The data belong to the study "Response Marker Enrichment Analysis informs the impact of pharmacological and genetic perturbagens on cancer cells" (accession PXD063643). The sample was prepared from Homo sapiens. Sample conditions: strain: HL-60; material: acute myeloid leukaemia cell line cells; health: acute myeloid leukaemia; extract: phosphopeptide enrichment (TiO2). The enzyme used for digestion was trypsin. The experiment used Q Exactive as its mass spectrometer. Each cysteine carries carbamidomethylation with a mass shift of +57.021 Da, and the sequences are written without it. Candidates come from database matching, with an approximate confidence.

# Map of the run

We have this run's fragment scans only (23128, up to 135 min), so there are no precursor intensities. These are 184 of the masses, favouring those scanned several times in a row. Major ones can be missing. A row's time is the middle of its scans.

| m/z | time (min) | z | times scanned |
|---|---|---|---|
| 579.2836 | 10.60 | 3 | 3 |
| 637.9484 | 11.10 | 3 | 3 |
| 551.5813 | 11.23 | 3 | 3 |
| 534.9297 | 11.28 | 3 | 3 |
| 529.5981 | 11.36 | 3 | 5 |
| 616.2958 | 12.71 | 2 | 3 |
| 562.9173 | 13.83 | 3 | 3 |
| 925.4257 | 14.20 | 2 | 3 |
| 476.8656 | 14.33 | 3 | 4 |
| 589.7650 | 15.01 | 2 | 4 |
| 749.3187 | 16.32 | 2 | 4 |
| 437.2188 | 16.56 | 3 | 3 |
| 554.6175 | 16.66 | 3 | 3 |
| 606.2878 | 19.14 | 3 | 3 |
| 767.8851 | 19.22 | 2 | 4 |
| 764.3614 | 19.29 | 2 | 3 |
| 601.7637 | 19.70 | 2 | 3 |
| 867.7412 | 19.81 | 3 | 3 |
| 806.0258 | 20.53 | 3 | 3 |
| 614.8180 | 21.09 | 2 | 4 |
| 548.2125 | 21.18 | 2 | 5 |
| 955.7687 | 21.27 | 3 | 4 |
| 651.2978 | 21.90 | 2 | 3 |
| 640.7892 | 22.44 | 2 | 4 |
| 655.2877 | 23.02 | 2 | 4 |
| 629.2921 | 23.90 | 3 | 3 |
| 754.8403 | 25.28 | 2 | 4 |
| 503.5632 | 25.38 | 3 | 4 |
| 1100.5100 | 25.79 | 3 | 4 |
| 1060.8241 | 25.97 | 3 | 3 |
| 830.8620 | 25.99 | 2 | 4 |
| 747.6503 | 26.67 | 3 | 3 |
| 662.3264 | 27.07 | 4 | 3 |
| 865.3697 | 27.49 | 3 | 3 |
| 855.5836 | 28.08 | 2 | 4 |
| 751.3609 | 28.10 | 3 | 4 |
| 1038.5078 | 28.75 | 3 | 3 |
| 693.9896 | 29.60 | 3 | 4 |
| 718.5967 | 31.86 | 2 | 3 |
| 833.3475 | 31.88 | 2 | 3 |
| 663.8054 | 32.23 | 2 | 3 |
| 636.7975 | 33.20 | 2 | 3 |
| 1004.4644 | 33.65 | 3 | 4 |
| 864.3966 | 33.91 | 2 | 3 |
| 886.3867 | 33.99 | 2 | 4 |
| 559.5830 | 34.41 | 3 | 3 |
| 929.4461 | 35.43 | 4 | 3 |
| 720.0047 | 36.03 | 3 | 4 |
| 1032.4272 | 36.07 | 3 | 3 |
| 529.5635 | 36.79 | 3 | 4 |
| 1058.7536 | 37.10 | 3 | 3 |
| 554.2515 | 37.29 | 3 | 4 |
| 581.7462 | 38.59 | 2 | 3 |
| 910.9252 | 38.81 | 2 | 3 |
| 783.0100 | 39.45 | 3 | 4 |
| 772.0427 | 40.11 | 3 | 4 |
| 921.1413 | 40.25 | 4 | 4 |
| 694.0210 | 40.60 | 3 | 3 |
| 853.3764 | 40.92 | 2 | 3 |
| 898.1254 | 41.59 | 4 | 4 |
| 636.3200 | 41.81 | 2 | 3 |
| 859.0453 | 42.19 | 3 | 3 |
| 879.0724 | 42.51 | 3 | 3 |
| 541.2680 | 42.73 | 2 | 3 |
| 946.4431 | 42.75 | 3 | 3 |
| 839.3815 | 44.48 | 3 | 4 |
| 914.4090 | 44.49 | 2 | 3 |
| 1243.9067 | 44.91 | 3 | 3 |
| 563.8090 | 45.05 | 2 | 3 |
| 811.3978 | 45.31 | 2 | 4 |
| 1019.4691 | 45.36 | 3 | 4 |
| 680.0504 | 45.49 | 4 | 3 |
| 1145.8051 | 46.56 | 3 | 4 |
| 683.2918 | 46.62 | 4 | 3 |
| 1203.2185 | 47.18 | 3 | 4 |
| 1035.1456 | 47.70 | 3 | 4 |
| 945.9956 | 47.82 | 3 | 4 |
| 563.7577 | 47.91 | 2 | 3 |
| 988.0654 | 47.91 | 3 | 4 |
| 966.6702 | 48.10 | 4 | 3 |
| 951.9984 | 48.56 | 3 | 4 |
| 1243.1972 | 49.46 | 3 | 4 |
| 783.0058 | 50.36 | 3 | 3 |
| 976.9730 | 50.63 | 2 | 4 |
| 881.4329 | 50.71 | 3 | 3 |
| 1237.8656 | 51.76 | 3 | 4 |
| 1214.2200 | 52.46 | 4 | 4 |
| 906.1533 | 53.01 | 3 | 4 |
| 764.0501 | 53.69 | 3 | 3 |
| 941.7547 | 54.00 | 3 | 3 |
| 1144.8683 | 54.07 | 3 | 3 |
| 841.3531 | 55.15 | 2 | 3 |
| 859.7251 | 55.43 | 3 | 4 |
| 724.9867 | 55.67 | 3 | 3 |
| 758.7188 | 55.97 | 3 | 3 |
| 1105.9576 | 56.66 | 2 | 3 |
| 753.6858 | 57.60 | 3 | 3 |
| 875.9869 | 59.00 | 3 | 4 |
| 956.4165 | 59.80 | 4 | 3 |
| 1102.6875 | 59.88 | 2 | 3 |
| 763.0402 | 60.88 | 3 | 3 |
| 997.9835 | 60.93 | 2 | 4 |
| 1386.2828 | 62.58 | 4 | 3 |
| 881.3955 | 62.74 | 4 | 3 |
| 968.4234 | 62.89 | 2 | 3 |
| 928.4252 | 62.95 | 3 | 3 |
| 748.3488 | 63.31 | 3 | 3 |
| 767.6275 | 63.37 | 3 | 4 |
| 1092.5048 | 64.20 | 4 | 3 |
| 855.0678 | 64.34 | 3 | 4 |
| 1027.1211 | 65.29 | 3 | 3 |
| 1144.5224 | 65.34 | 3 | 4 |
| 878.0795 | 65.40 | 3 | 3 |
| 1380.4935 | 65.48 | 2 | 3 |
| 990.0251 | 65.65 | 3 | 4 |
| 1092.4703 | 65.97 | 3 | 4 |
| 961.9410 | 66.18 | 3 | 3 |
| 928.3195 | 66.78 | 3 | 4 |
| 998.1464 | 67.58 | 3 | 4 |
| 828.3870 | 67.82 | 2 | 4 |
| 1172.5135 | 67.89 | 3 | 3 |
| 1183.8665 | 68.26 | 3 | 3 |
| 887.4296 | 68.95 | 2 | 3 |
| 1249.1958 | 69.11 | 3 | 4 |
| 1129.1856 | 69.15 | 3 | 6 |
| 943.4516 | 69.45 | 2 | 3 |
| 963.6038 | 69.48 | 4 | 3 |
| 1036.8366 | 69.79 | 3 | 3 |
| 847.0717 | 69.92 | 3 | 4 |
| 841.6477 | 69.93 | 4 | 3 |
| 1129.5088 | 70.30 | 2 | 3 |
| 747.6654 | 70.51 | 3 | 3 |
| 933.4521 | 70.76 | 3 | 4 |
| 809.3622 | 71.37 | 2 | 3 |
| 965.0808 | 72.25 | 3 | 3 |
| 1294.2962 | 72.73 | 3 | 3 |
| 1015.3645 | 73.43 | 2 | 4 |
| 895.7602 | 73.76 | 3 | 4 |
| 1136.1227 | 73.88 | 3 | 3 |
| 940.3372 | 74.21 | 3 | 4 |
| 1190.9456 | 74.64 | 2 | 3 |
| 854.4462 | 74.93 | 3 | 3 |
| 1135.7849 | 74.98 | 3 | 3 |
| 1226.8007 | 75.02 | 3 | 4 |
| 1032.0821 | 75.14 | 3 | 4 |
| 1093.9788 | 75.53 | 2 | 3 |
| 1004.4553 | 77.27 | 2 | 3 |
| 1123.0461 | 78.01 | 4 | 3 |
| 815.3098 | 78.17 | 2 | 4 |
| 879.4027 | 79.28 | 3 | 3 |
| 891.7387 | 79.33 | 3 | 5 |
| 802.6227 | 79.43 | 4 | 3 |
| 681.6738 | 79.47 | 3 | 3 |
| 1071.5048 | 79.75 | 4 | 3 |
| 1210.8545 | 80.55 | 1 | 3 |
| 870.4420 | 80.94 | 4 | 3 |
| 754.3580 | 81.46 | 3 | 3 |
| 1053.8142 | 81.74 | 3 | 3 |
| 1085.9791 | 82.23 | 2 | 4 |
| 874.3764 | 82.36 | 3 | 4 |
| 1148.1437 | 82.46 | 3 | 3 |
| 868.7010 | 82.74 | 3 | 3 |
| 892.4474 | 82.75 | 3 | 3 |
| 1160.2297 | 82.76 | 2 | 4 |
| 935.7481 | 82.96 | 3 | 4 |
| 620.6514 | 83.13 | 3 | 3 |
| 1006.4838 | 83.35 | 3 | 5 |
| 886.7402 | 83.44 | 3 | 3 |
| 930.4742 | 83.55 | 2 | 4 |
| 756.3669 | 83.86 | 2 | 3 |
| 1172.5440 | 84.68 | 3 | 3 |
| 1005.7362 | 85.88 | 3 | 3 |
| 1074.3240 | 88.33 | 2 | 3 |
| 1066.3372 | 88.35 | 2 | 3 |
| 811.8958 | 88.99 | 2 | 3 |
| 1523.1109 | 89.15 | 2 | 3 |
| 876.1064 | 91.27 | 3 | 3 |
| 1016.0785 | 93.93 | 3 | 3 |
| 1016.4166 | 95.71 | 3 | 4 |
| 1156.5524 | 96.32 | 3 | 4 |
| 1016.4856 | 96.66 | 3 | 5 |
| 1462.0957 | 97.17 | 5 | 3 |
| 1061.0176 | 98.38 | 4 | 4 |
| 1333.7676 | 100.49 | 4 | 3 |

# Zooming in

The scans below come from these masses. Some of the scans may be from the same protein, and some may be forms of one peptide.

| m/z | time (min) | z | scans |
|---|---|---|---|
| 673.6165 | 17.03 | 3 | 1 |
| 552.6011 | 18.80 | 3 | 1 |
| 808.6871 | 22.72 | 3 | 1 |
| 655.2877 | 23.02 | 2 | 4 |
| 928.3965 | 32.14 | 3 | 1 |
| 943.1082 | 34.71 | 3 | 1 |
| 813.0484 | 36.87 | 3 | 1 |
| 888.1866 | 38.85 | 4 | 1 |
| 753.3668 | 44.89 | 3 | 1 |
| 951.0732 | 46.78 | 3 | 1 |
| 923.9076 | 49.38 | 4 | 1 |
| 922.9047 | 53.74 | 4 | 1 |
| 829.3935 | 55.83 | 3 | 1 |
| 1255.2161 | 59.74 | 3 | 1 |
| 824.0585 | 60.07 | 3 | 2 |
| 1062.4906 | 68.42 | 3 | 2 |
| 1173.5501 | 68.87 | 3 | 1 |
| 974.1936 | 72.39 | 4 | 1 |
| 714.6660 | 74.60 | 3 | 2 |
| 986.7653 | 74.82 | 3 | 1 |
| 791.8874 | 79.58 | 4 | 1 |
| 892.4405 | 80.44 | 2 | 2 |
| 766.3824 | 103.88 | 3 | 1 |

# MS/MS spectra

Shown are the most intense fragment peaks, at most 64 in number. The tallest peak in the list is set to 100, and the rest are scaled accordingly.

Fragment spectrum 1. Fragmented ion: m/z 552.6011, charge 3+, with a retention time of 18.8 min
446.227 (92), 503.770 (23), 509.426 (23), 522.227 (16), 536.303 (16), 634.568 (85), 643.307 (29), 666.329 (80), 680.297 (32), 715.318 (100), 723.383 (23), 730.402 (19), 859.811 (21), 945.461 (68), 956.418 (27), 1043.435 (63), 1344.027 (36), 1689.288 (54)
Peaks accounted for: 446.227 y4, 956.418 y8, 522.227 y9++, 715.318 y13++, 643.307 y6-H3PO4, 945.461 y9-H3PO4, 666.329 y13-H3PO4++
Candidates, best first: {"ILATDVSSKNT(ph)PDSK": "fairly high", "ILATDVSS(ph)KNTPDSK": "very low"}

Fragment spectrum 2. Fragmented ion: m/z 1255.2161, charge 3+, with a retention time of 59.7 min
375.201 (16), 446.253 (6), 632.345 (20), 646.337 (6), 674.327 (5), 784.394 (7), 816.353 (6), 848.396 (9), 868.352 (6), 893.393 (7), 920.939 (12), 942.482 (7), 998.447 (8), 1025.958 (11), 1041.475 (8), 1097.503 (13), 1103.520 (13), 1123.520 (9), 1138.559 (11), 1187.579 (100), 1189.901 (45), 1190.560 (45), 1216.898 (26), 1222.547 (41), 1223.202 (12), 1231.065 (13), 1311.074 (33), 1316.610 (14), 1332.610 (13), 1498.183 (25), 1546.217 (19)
Peaks accounted for: 446.253 y4, 646.337 y6, 848.396 y8, 1187.579 y11, 1316.610 y12, 1222.547 y21++, 375.201 b3, 1311.074 y23-NH3++
Candidates, best first: {"FLNAEGS(ph)GGIVGHDEISRCSLS(ph)EPLESDEADLAK picked at isotope +1": "very low", "FLNAEGSGGIVGHDEISRCS(ph)LS(ph)EPLESDEADLAK picked at isotope +1": "very low", "FLNAEGSGGIVGHDEIS(ph)RCSLS(ph)EPLESDEADLAK picked at isotope +1": "very low", "FLNAEGS(ph)GGIVGHDEISRCS(ph)LSEPLESDEADLAK picked at isotope +1": "very low"}

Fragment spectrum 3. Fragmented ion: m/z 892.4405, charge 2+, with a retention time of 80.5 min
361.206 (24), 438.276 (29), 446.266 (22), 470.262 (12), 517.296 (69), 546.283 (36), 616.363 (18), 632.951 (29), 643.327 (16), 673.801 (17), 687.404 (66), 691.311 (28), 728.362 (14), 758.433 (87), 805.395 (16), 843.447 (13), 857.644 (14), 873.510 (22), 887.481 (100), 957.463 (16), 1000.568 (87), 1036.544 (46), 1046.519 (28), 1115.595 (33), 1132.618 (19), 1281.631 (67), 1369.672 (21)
Peaks accounted for: 446.266 y4, 517.296 y5, 616.363 y6, 687.404 y7, 758.433 y8, 887.481 y9, 1000.568 y10, 1115.595 y11, 643.327 y13-H3PO4++, 470.262 b5-H3PO4, 843.447 p-H3PO4++
Candidates, best first: {"VLSTS(ph)TDLEAAVADALK": "low", "VLST(ph)STDLEAAVADALK": "very low", "VLS(ph)TSTDLEAAVADALK": "very low", "VLSTST(ph)DLEAAVADALK": "very low"}

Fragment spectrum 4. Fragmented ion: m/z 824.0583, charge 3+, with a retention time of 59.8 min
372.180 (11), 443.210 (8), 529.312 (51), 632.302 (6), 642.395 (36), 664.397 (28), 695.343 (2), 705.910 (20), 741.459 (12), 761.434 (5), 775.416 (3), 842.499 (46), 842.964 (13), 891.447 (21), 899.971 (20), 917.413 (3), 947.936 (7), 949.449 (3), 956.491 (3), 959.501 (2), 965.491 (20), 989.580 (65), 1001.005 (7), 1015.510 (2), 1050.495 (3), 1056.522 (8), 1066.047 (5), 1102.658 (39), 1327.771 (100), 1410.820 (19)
Peaks accounted for: 529.312 y4, 642.395 y5, 741.459 y6, 842.499 y7, 989.580 y8, 1102.658 y9, 1327.771 y11, 664.397 y11++, 891.447 y15++, 372.180 b3, 443.210 b4, 1410.820 y12-H3PO4, 705.910 y12-H3PO4++, 899.971 y16-H3PO4++, 965.491 y17-H3PO4++, 1001.005 y18-H3PO4++
Candidates, best first: {"IEEAMDGSET(ph)PQLFTVLPEKR": "high"}

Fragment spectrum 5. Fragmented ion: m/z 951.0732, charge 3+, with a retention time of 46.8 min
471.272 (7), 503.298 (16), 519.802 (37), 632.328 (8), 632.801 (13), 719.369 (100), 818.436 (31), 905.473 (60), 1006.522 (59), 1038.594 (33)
Peaks accounted for: nothing assigned
Candidates, best first: none found

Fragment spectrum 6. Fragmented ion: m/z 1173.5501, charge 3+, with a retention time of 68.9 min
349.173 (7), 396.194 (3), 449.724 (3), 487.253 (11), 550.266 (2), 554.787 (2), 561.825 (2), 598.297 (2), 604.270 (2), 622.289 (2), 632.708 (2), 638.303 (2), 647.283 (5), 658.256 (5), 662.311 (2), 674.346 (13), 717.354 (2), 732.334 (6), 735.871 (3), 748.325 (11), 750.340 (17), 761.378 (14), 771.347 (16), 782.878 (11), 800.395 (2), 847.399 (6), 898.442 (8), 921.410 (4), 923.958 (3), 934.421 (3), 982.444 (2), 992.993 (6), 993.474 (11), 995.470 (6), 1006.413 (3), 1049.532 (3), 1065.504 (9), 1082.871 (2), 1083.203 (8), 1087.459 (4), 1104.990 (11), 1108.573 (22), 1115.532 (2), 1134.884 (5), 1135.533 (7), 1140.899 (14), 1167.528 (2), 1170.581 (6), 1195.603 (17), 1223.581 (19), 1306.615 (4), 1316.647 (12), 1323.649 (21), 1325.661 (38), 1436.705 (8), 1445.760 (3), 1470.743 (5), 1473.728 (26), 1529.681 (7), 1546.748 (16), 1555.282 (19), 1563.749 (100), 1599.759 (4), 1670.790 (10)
Peaks accounted for: 674.346 y6, 761.378 y7, 898.442 y8, 449.724 y8++, 1108.573 y10, 554.787 y10++, 1195.603 y11, 598.297 y11++, 1323.649 y12, 1470.743 y13, 735.871 y13++, 1599.759 y14, 800.395 y14++, 1670.790 y15, 992.993 y19++, 1049.532 y20++, 1170.581 y22++, 1325.661 y25++, 1115.532 y31+++, 1306.615 y12-NH3, 1316.647 y25-H2O++, 1473.728 y29-H3PO4++, 1555.282 y30-H3PO4++, 658.256 b7-H3PO4, 771.347 b8-H3PO4, 982.444 b10-H3PO4, 662.311 b13-H3PO4++, 1436.705 b14-H3PO4, 1140.899 p-H3PO4+++, 1167.528 p-H2O+++
Candidates, best first: {"SSHYGGS(ph)LPNVNQIGSGLAEFQSPLHSPLDSSR": "medium", "S(ph)SHYGGSLPNVNQIGSGLAEFQSPLHSPLDSSR": "very low", "SS(ph)HYGGSLPNVNQIGSGLAEFQSPLHSPLDSSR": "very low"}

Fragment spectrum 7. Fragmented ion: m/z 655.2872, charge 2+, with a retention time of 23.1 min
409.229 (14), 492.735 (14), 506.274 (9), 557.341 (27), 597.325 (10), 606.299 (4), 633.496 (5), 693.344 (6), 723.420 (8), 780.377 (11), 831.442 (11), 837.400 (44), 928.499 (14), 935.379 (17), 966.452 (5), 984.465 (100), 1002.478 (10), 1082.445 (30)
Peaks accounted for: 409.229 y3, 935.379 y8, 1082.445 y9, 606.299 b6, 693.344 y6-H3PO4, 780.377 y7-H3PO4, 837.400 y8-H3PO4, 984.465 y9-H3PO4, 492.735 y9-H3PO4++
Candidates, best first: {"NIFGSSQS(ph)PHR": "medium", "NIFGSS(ph)QSPHR": "very low"}

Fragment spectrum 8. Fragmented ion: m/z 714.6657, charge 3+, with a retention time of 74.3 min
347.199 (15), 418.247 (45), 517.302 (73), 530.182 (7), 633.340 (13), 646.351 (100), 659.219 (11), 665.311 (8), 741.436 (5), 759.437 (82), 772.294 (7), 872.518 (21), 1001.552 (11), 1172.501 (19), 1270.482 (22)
Peaks accounted for: 347.199 y3, 418.247 y4, 517.302 y5, 646.351 y6, 759.437 y7, 872.518 y8, 1001.552 y9, 1270.482 b11, 741.436 y7-H2O, 1172.501 b11-H3PO4
Candidates, best first: {"S(ph)VDLVTDSDEEILEVATAR": "low", "SVDLVTDS(ph)DEEILEVATAR": "very low", "SVDLVT(ph)DSDEEILEVATAR": "very low"}

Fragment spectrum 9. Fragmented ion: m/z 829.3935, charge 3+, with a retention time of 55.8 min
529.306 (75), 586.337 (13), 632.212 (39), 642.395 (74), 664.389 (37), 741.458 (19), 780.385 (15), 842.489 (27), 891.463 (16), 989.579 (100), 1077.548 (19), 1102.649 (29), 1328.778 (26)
Against scan 4, this peptide measures about 16.01 Da heavier. Shared peaks include that scan's y4, y5, y6, y8, y9 and y11++.
Peaks accounted for: 529.306 y4, 642.395 y5, 741.458 y6, 989.579 y8, 1102.649 y9, 664.389 y11++
Candidates, best first: {"IEEAM(ox)DGSET(ph)PQLFTVLPEKR": "low", "IEEAM(ox)DGS(ph)ETPQLFTVLPEKR": "very low"}

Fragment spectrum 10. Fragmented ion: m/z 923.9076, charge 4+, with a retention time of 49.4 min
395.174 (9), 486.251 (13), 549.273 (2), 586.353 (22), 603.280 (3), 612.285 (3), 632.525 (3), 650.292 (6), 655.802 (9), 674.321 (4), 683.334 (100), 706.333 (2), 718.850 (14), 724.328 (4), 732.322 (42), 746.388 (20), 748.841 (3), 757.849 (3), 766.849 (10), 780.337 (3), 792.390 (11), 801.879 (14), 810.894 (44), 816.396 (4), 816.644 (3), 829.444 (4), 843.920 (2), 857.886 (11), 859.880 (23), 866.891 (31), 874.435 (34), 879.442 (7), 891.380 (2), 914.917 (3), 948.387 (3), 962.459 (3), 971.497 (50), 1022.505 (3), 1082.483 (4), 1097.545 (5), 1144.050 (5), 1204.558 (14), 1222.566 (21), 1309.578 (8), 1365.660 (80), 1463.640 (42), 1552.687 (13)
Peaks accounted for: 586.353 y6, 746.388 y7, 874.435 y9, 971.497 y10, 486.251 y10++, 1463.640 y16, 732.322 y16++, 859.880 y19++, 1222.566 b12, 1309.578 b13, 1097.545 y12-H3PO4, 549.273 y12-H3PO4++, 1365.660 y16-H3PO4, 683.334 y16-H3PO4++, 718.850 y17-H3PO4++, 810.894 y19-H3PO4++, 1204.558 b12-H2O, 603.280 b12-NH3++, 1552.687 b16-H2O
Candidates, best first: {"(ac)-AEPSAATQSHSISSSSFGAEPSAPGGGGS(ph)PGACPALGTK": "fairly high"}

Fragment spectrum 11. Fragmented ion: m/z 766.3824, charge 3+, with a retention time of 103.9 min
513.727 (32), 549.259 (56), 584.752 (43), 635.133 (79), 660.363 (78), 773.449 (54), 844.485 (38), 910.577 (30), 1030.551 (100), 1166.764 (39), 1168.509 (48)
Peaks accounted for: 660.363 y6, 773.449 y7, 844.485 y8, 1030.551 y10, 1168.509 b11
Candidates, best first: {"VLSTS(ph)TDLEAAVADALLLGDSR": "very low", "VLS(ph)TSTDLEAAVADALLLGDSR": "very low", "VLST(ph)STDLEAAVADALLLGDSR": "very low", "VLSTST(ph)DLEAAVADALLLGDSR": "very low"}

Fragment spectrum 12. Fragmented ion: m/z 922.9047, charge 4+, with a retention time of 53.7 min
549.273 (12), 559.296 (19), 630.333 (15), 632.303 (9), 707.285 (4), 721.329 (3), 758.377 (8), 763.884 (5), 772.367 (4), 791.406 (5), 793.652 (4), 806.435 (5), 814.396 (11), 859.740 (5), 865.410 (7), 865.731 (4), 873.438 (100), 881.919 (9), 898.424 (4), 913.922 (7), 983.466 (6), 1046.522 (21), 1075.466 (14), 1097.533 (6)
Peaks accounted for: nothing assigned
Candidates, best first: no peptide assigned

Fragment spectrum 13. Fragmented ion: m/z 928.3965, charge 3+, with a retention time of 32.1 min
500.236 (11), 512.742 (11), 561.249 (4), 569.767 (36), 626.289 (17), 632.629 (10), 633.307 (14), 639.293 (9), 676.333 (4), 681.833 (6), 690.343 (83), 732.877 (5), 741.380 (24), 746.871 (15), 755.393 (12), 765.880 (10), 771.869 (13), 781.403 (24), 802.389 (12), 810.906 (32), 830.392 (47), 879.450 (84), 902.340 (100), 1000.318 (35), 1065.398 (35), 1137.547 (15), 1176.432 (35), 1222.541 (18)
Peaks accounted for: 1000.318 y8, 741.380 b7, 1137.547 b11, 633.307 b12++, 690.343 b13++, 746.871 b14++, 810.906 b15++, 902.340 y8-H3PO4, 1065.398 y9-H3PO4, 1222.541 y21-H3PO4++, 681.833 b13-NH3++, 802.389 b15-NH3++, 500.236 internal PQHH, 639.293 internal PPMAQN
Candidates, best first: {"AGIPQHHPPMAQNLQYPDDS(ph)DDEK": "fairly high"}

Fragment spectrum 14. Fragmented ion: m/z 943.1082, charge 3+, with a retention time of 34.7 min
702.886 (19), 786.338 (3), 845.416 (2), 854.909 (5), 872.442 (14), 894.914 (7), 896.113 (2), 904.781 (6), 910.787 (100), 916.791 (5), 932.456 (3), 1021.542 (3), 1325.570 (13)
Peaks accounted for: 786.338 b8, 1325.570 b15, 854.909 b19++, 1021.542 y10-H3PO4, 702.886 y14-H3PO4++, 894.914 b20-NH3++
Candidates, best first: {"DGGGVRDEGPAAAGDGLGRPLGPT(ph)PSQSR": "very low", "DGGGVRDEGPAAAGDGLGRPLGPTPSQS(ph)R": "very low", "DGGGVRDEGPAAAGDGLGRPLGPTPS(ph)QSR": "very low"}

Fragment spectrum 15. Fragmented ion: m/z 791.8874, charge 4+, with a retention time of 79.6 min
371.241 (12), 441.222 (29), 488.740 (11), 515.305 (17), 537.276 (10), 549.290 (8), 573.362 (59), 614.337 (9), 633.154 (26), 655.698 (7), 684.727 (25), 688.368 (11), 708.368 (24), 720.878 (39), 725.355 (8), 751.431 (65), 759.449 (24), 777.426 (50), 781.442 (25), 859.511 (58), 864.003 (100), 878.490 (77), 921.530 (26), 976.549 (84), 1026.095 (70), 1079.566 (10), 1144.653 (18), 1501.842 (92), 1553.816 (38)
Peaks accounted for: 371.241 y3, 488.740 y8++, 976.549 b9, 720.878 b13++, 1553.816 b14, 777.426 b14++, 781.442 y7-H3PO4, 878.490 y8-H3PO4
Candidates, best first: {"VLGDHLLLDPTHELPPYT(ph)PPPMLS(ph)PVR": "low"}

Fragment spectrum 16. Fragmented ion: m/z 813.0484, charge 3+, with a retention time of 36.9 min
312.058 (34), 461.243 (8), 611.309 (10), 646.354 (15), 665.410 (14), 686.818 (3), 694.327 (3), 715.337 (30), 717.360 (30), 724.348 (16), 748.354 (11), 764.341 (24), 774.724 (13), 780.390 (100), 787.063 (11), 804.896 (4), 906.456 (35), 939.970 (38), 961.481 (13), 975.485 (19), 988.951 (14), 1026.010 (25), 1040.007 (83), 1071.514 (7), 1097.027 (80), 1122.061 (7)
Peaks accounted for: 461.243 y4, 748.354 y7, 611.309 y11++, 717.360 y13++, 686.818 b12++, 988.951 b18++, 906.456 b9-H3PO4, 939.970 b18-H3PO4++, 975.485 b19-H3PO4++, 1040.007 b20-H3PO4++, 1097.027 b21-H3PO4++, 780.390 p-H3PO4+++
Candidates, best first: {"PTWGARPAS(ph)PDRFAVSAEAENK": "low", "PT(ph)WGARPASPDRFAVSAEAENK": "very low"}

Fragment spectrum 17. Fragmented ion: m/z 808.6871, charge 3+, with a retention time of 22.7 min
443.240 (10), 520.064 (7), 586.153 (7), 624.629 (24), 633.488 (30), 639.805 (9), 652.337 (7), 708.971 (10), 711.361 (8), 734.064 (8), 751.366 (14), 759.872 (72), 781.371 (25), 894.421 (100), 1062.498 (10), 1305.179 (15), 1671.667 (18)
Peaks accounted for: 443.240 y4, 639.805 y12++, 781.371 y15++, 894.421 y17++
Candidates, best first: {"TEAPGT(ph)PEGPEPERPSPGDGNPR": "low", "T(ph)EAPGTPEGPEPERPSPGDGNPR": "very low"}

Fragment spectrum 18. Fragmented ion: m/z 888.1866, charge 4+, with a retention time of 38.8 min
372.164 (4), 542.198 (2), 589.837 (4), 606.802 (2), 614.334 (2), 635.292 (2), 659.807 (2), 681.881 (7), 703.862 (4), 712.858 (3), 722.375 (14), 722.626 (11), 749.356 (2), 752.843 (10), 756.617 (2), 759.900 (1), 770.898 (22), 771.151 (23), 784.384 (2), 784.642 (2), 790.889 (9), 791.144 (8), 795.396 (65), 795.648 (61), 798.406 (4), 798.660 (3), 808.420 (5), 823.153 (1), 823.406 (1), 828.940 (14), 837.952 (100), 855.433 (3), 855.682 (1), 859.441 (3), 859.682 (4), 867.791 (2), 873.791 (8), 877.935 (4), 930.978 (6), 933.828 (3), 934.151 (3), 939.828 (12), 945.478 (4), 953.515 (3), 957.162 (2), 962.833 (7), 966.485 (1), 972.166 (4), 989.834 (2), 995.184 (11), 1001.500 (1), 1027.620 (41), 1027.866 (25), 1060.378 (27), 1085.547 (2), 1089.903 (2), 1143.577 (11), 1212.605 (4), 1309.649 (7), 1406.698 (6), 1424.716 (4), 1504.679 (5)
Peaks accounted for: 614.334 y5, 953.515 y8, 589.837 y10++, 681.881 y12++, 837.952 y15++, 930.978 y17++, 1085.547 y20++, 808.420 y22+++, 873.791 y24+++, 939.828 y26+++, 795.396 y29++++, 372.164 b3, 828.940 y15-H2O++, 635.292 b6-H3PO4, 795.648 y29++++ iso1
Candidates, best first: {"WGQPPS(ph)PTPVPRPPDADPNTPSPKPLEGRPER": "low", "WGQPPSPT(ph)PVPRPPDADPNTPSPKPLEGRPER": "low"}

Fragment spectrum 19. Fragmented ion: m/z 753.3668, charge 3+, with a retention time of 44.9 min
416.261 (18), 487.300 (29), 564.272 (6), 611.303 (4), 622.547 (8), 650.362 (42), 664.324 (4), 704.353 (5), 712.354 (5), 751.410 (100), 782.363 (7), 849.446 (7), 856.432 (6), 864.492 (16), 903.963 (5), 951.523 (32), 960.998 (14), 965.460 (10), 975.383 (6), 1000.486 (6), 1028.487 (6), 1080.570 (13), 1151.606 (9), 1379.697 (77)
Peaks accounted for: 416.261 y4, 487.300 y5, 650.362 y6, 751.410 y7, 864.492 y8, 951.523 y9, 1080.570 y10, 1151.606 y11, 1379.697 y13, 960.998 y18++, 903.963 y17-NH3++
Candidates, best first: {"AVS(ph)PQSTKPMAESITYAAVAR": "fairly high"}

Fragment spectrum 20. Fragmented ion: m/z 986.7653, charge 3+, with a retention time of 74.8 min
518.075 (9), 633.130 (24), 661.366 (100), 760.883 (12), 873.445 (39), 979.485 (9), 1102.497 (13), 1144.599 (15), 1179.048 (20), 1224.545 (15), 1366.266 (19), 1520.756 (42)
Peaks accounted for: 661.366 y5, 873.445 y7, 1520.756 y12, 760.883 y12++
Candidates, best first: {"LEEDPDGEEGSS(ph)IPWNHLPDPEIFR": "very low", "LEEDPDGEEGS(ph)SIPWNHLPDPEIFR": "very low"}

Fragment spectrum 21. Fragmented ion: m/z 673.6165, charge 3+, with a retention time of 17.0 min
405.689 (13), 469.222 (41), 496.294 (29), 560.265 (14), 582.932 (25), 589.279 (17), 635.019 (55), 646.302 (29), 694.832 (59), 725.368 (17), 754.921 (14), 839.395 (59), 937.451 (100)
Peaks accounted for: 496.294 y4, 725.368 y6, 937.451 y8, 469.222 y8++, 839.395 y14++
Candidates, best first: {"SSS(ph)PCRTPEPDNDAHLR": "low", "S(ph)SSPCRTPEPDNDAHLR": "very low", "SS(ph)SPCRTPEPDNDAHLR": "very low"}

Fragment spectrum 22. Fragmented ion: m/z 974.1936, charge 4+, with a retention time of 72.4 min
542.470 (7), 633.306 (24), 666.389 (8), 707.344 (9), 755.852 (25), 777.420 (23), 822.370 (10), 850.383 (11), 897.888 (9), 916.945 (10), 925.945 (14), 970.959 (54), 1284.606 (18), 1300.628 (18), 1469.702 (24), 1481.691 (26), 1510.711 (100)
Peaks accounted for: 1284.606 y11, 707.344 y12++, 1510.711 y13, 755.852 y13++, 970.959 y17++
Candidates, best first: {"NVSTGSAENEEKS(ph)EVQAIIESTPELDMDKDLSGYK": "very low", "NVSTGS(ph)AENEEKSEVQAIIESTPELDMDKDLSGYK": "very low", "NVS(ph)TGSAENEEKSEVQAIIESTPELDMDKDLSGYK": "very low", "NVST(ph)GSAENEEKSEVQAIIESTPELDMDKDLSGYK": "very low"}

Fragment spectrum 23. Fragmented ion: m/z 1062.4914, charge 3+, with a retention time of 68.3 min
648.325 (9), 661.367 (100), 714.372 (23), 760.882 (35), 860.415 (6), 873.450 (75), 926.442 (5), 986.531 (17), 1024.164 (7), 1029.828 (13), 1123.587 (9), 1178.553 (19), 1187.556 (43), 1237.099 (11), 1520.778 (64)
Peaks accounted for: 661.367 y5, 873.450 y7, 986.531 y8, 1123.587 y9, 1520.778 y12, 760.882 y12++, 714.372 b6, 926.442 b8, 1187.556 y21-H3PO4++, 1029.828 p-H3PO4+++, 648.325 internal PWNHL
Candidates, best first: {"VKLEEDPDGEEGS(ph)SIPWNHLPDPEIFR": "low", "VKLEEDPDGEEGSS(ph)IPWNHLPDPEIFR": "very low"}

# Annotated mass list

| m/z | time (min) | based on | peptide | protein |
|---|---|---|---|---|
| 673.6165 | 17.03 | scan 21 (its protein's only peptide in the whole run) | SSS(ph)PCRTPEPDNDAHLR (site uncertain) | USP20 (rests on one peptide) |
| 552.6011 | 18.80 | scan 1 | ILATDVSSKNT(ph)PDSK (site uncertain) | CENPC |
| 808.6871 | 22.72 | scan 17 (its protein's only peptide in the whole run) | TEAPGT(ph)PEGPEPERPSPGDGNPR (only a guess) | SLC12A7, if the peptide is right (rests on one peptide) |
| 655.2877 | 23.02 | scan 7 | NIFGSSQS(ph)PHR (site uncertain) | RAB44 |
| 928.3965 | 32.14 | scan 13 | AGIPQHHPPMAQNLQYPDDS(ph)DDEK | NECTIN1 |
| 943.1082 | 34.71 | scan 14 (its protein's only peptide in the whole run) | DGGGVRDEGPAAAGDGLGRPLGPT(ph)PSQSR (only a guess) | SLC12A2, if the peptide is right (rests on one peptide) |
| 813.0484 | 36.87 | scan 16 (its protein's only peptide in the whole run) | PTWGARPAS(ph)PDRFAVSAEAENK (site uncertain) | KHNYN (rests on one peptide) |
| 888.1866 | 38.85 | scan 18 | WGQPPS(ph)PTPVPRPPDADPNTPSPKPLEGRPER (site uncertain) | CHD4 |
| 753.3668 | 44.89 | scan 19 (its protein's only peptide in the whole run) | AVS(ph)PQSTKPMAESITYAAVAR | LAIR1 (rests on one peptide) |
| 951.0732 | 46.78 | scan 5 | unlabelled | - |
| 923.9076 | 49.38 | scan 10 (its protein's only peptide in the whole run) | (ac)-AEPSAATQSHSISSSSFGAEPSAPGGGGS(ph)PGACPALGTK | RTN3 (rests on one peptide) |
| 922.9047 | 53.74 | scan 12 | unlabelled | - |
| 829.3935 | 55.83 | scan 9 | IEEAM(ox)DGSET(ph)PQLFTVLPEKR (site uncertain) | SF3B2 |
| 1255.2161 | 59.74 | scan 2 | FLNAEGS(ph)GGIVGHDEISRCSLS(ph)EPLESDEADLAK picked at isotope +1 (only a guess) | CENPC, if the peptide is right |
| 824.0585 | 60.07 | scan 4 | IEEAMDGSET(ph)PQLFTVLPEKR | SF3B2 |
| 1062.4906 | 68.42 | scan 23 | VKLEEDPDGEEGS(ph)SIPWNHLPDPEIFR (site uncertain) | ZNF24 |
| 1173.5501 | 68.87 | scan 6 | SSHYGGS(ph)LPNVNQIGSGLAEFQSPLHSPLDSSR (site uncertain) | CRTC2 |
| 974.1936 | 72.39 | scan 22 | NVSTGSAENEEKS(ph)EVQAIIESTPELDMDKDLSGYK (only a guess) | SPAG9, if the peptide is right |
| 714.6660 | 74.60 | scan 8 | S(ph)VDLVTDSDEEILEVATAR (site uncertain) | NFATC2IP |
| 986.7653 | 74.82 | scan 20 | LEEDPDGEEGSS(ph)IPWNHLPDPEIFR (only a guess) | ZNF24, if the peptide is right |
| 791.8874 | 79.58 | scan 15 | VLGDHLLLDPTHELPPYT(ph)PPPMLS(ph)PVR (uncertain) | TRERF1, if the peptide is right |
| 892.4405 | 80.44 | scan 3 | VLSTS(ph)TDLEAAVADALK (site uncertain) | CLASP1 |
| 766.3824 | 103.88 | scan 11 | VLSTS(ph)TDLEAAVADALLLGDSR (only a guess) | a variant or close relative of CLASP1, if the peptide is right |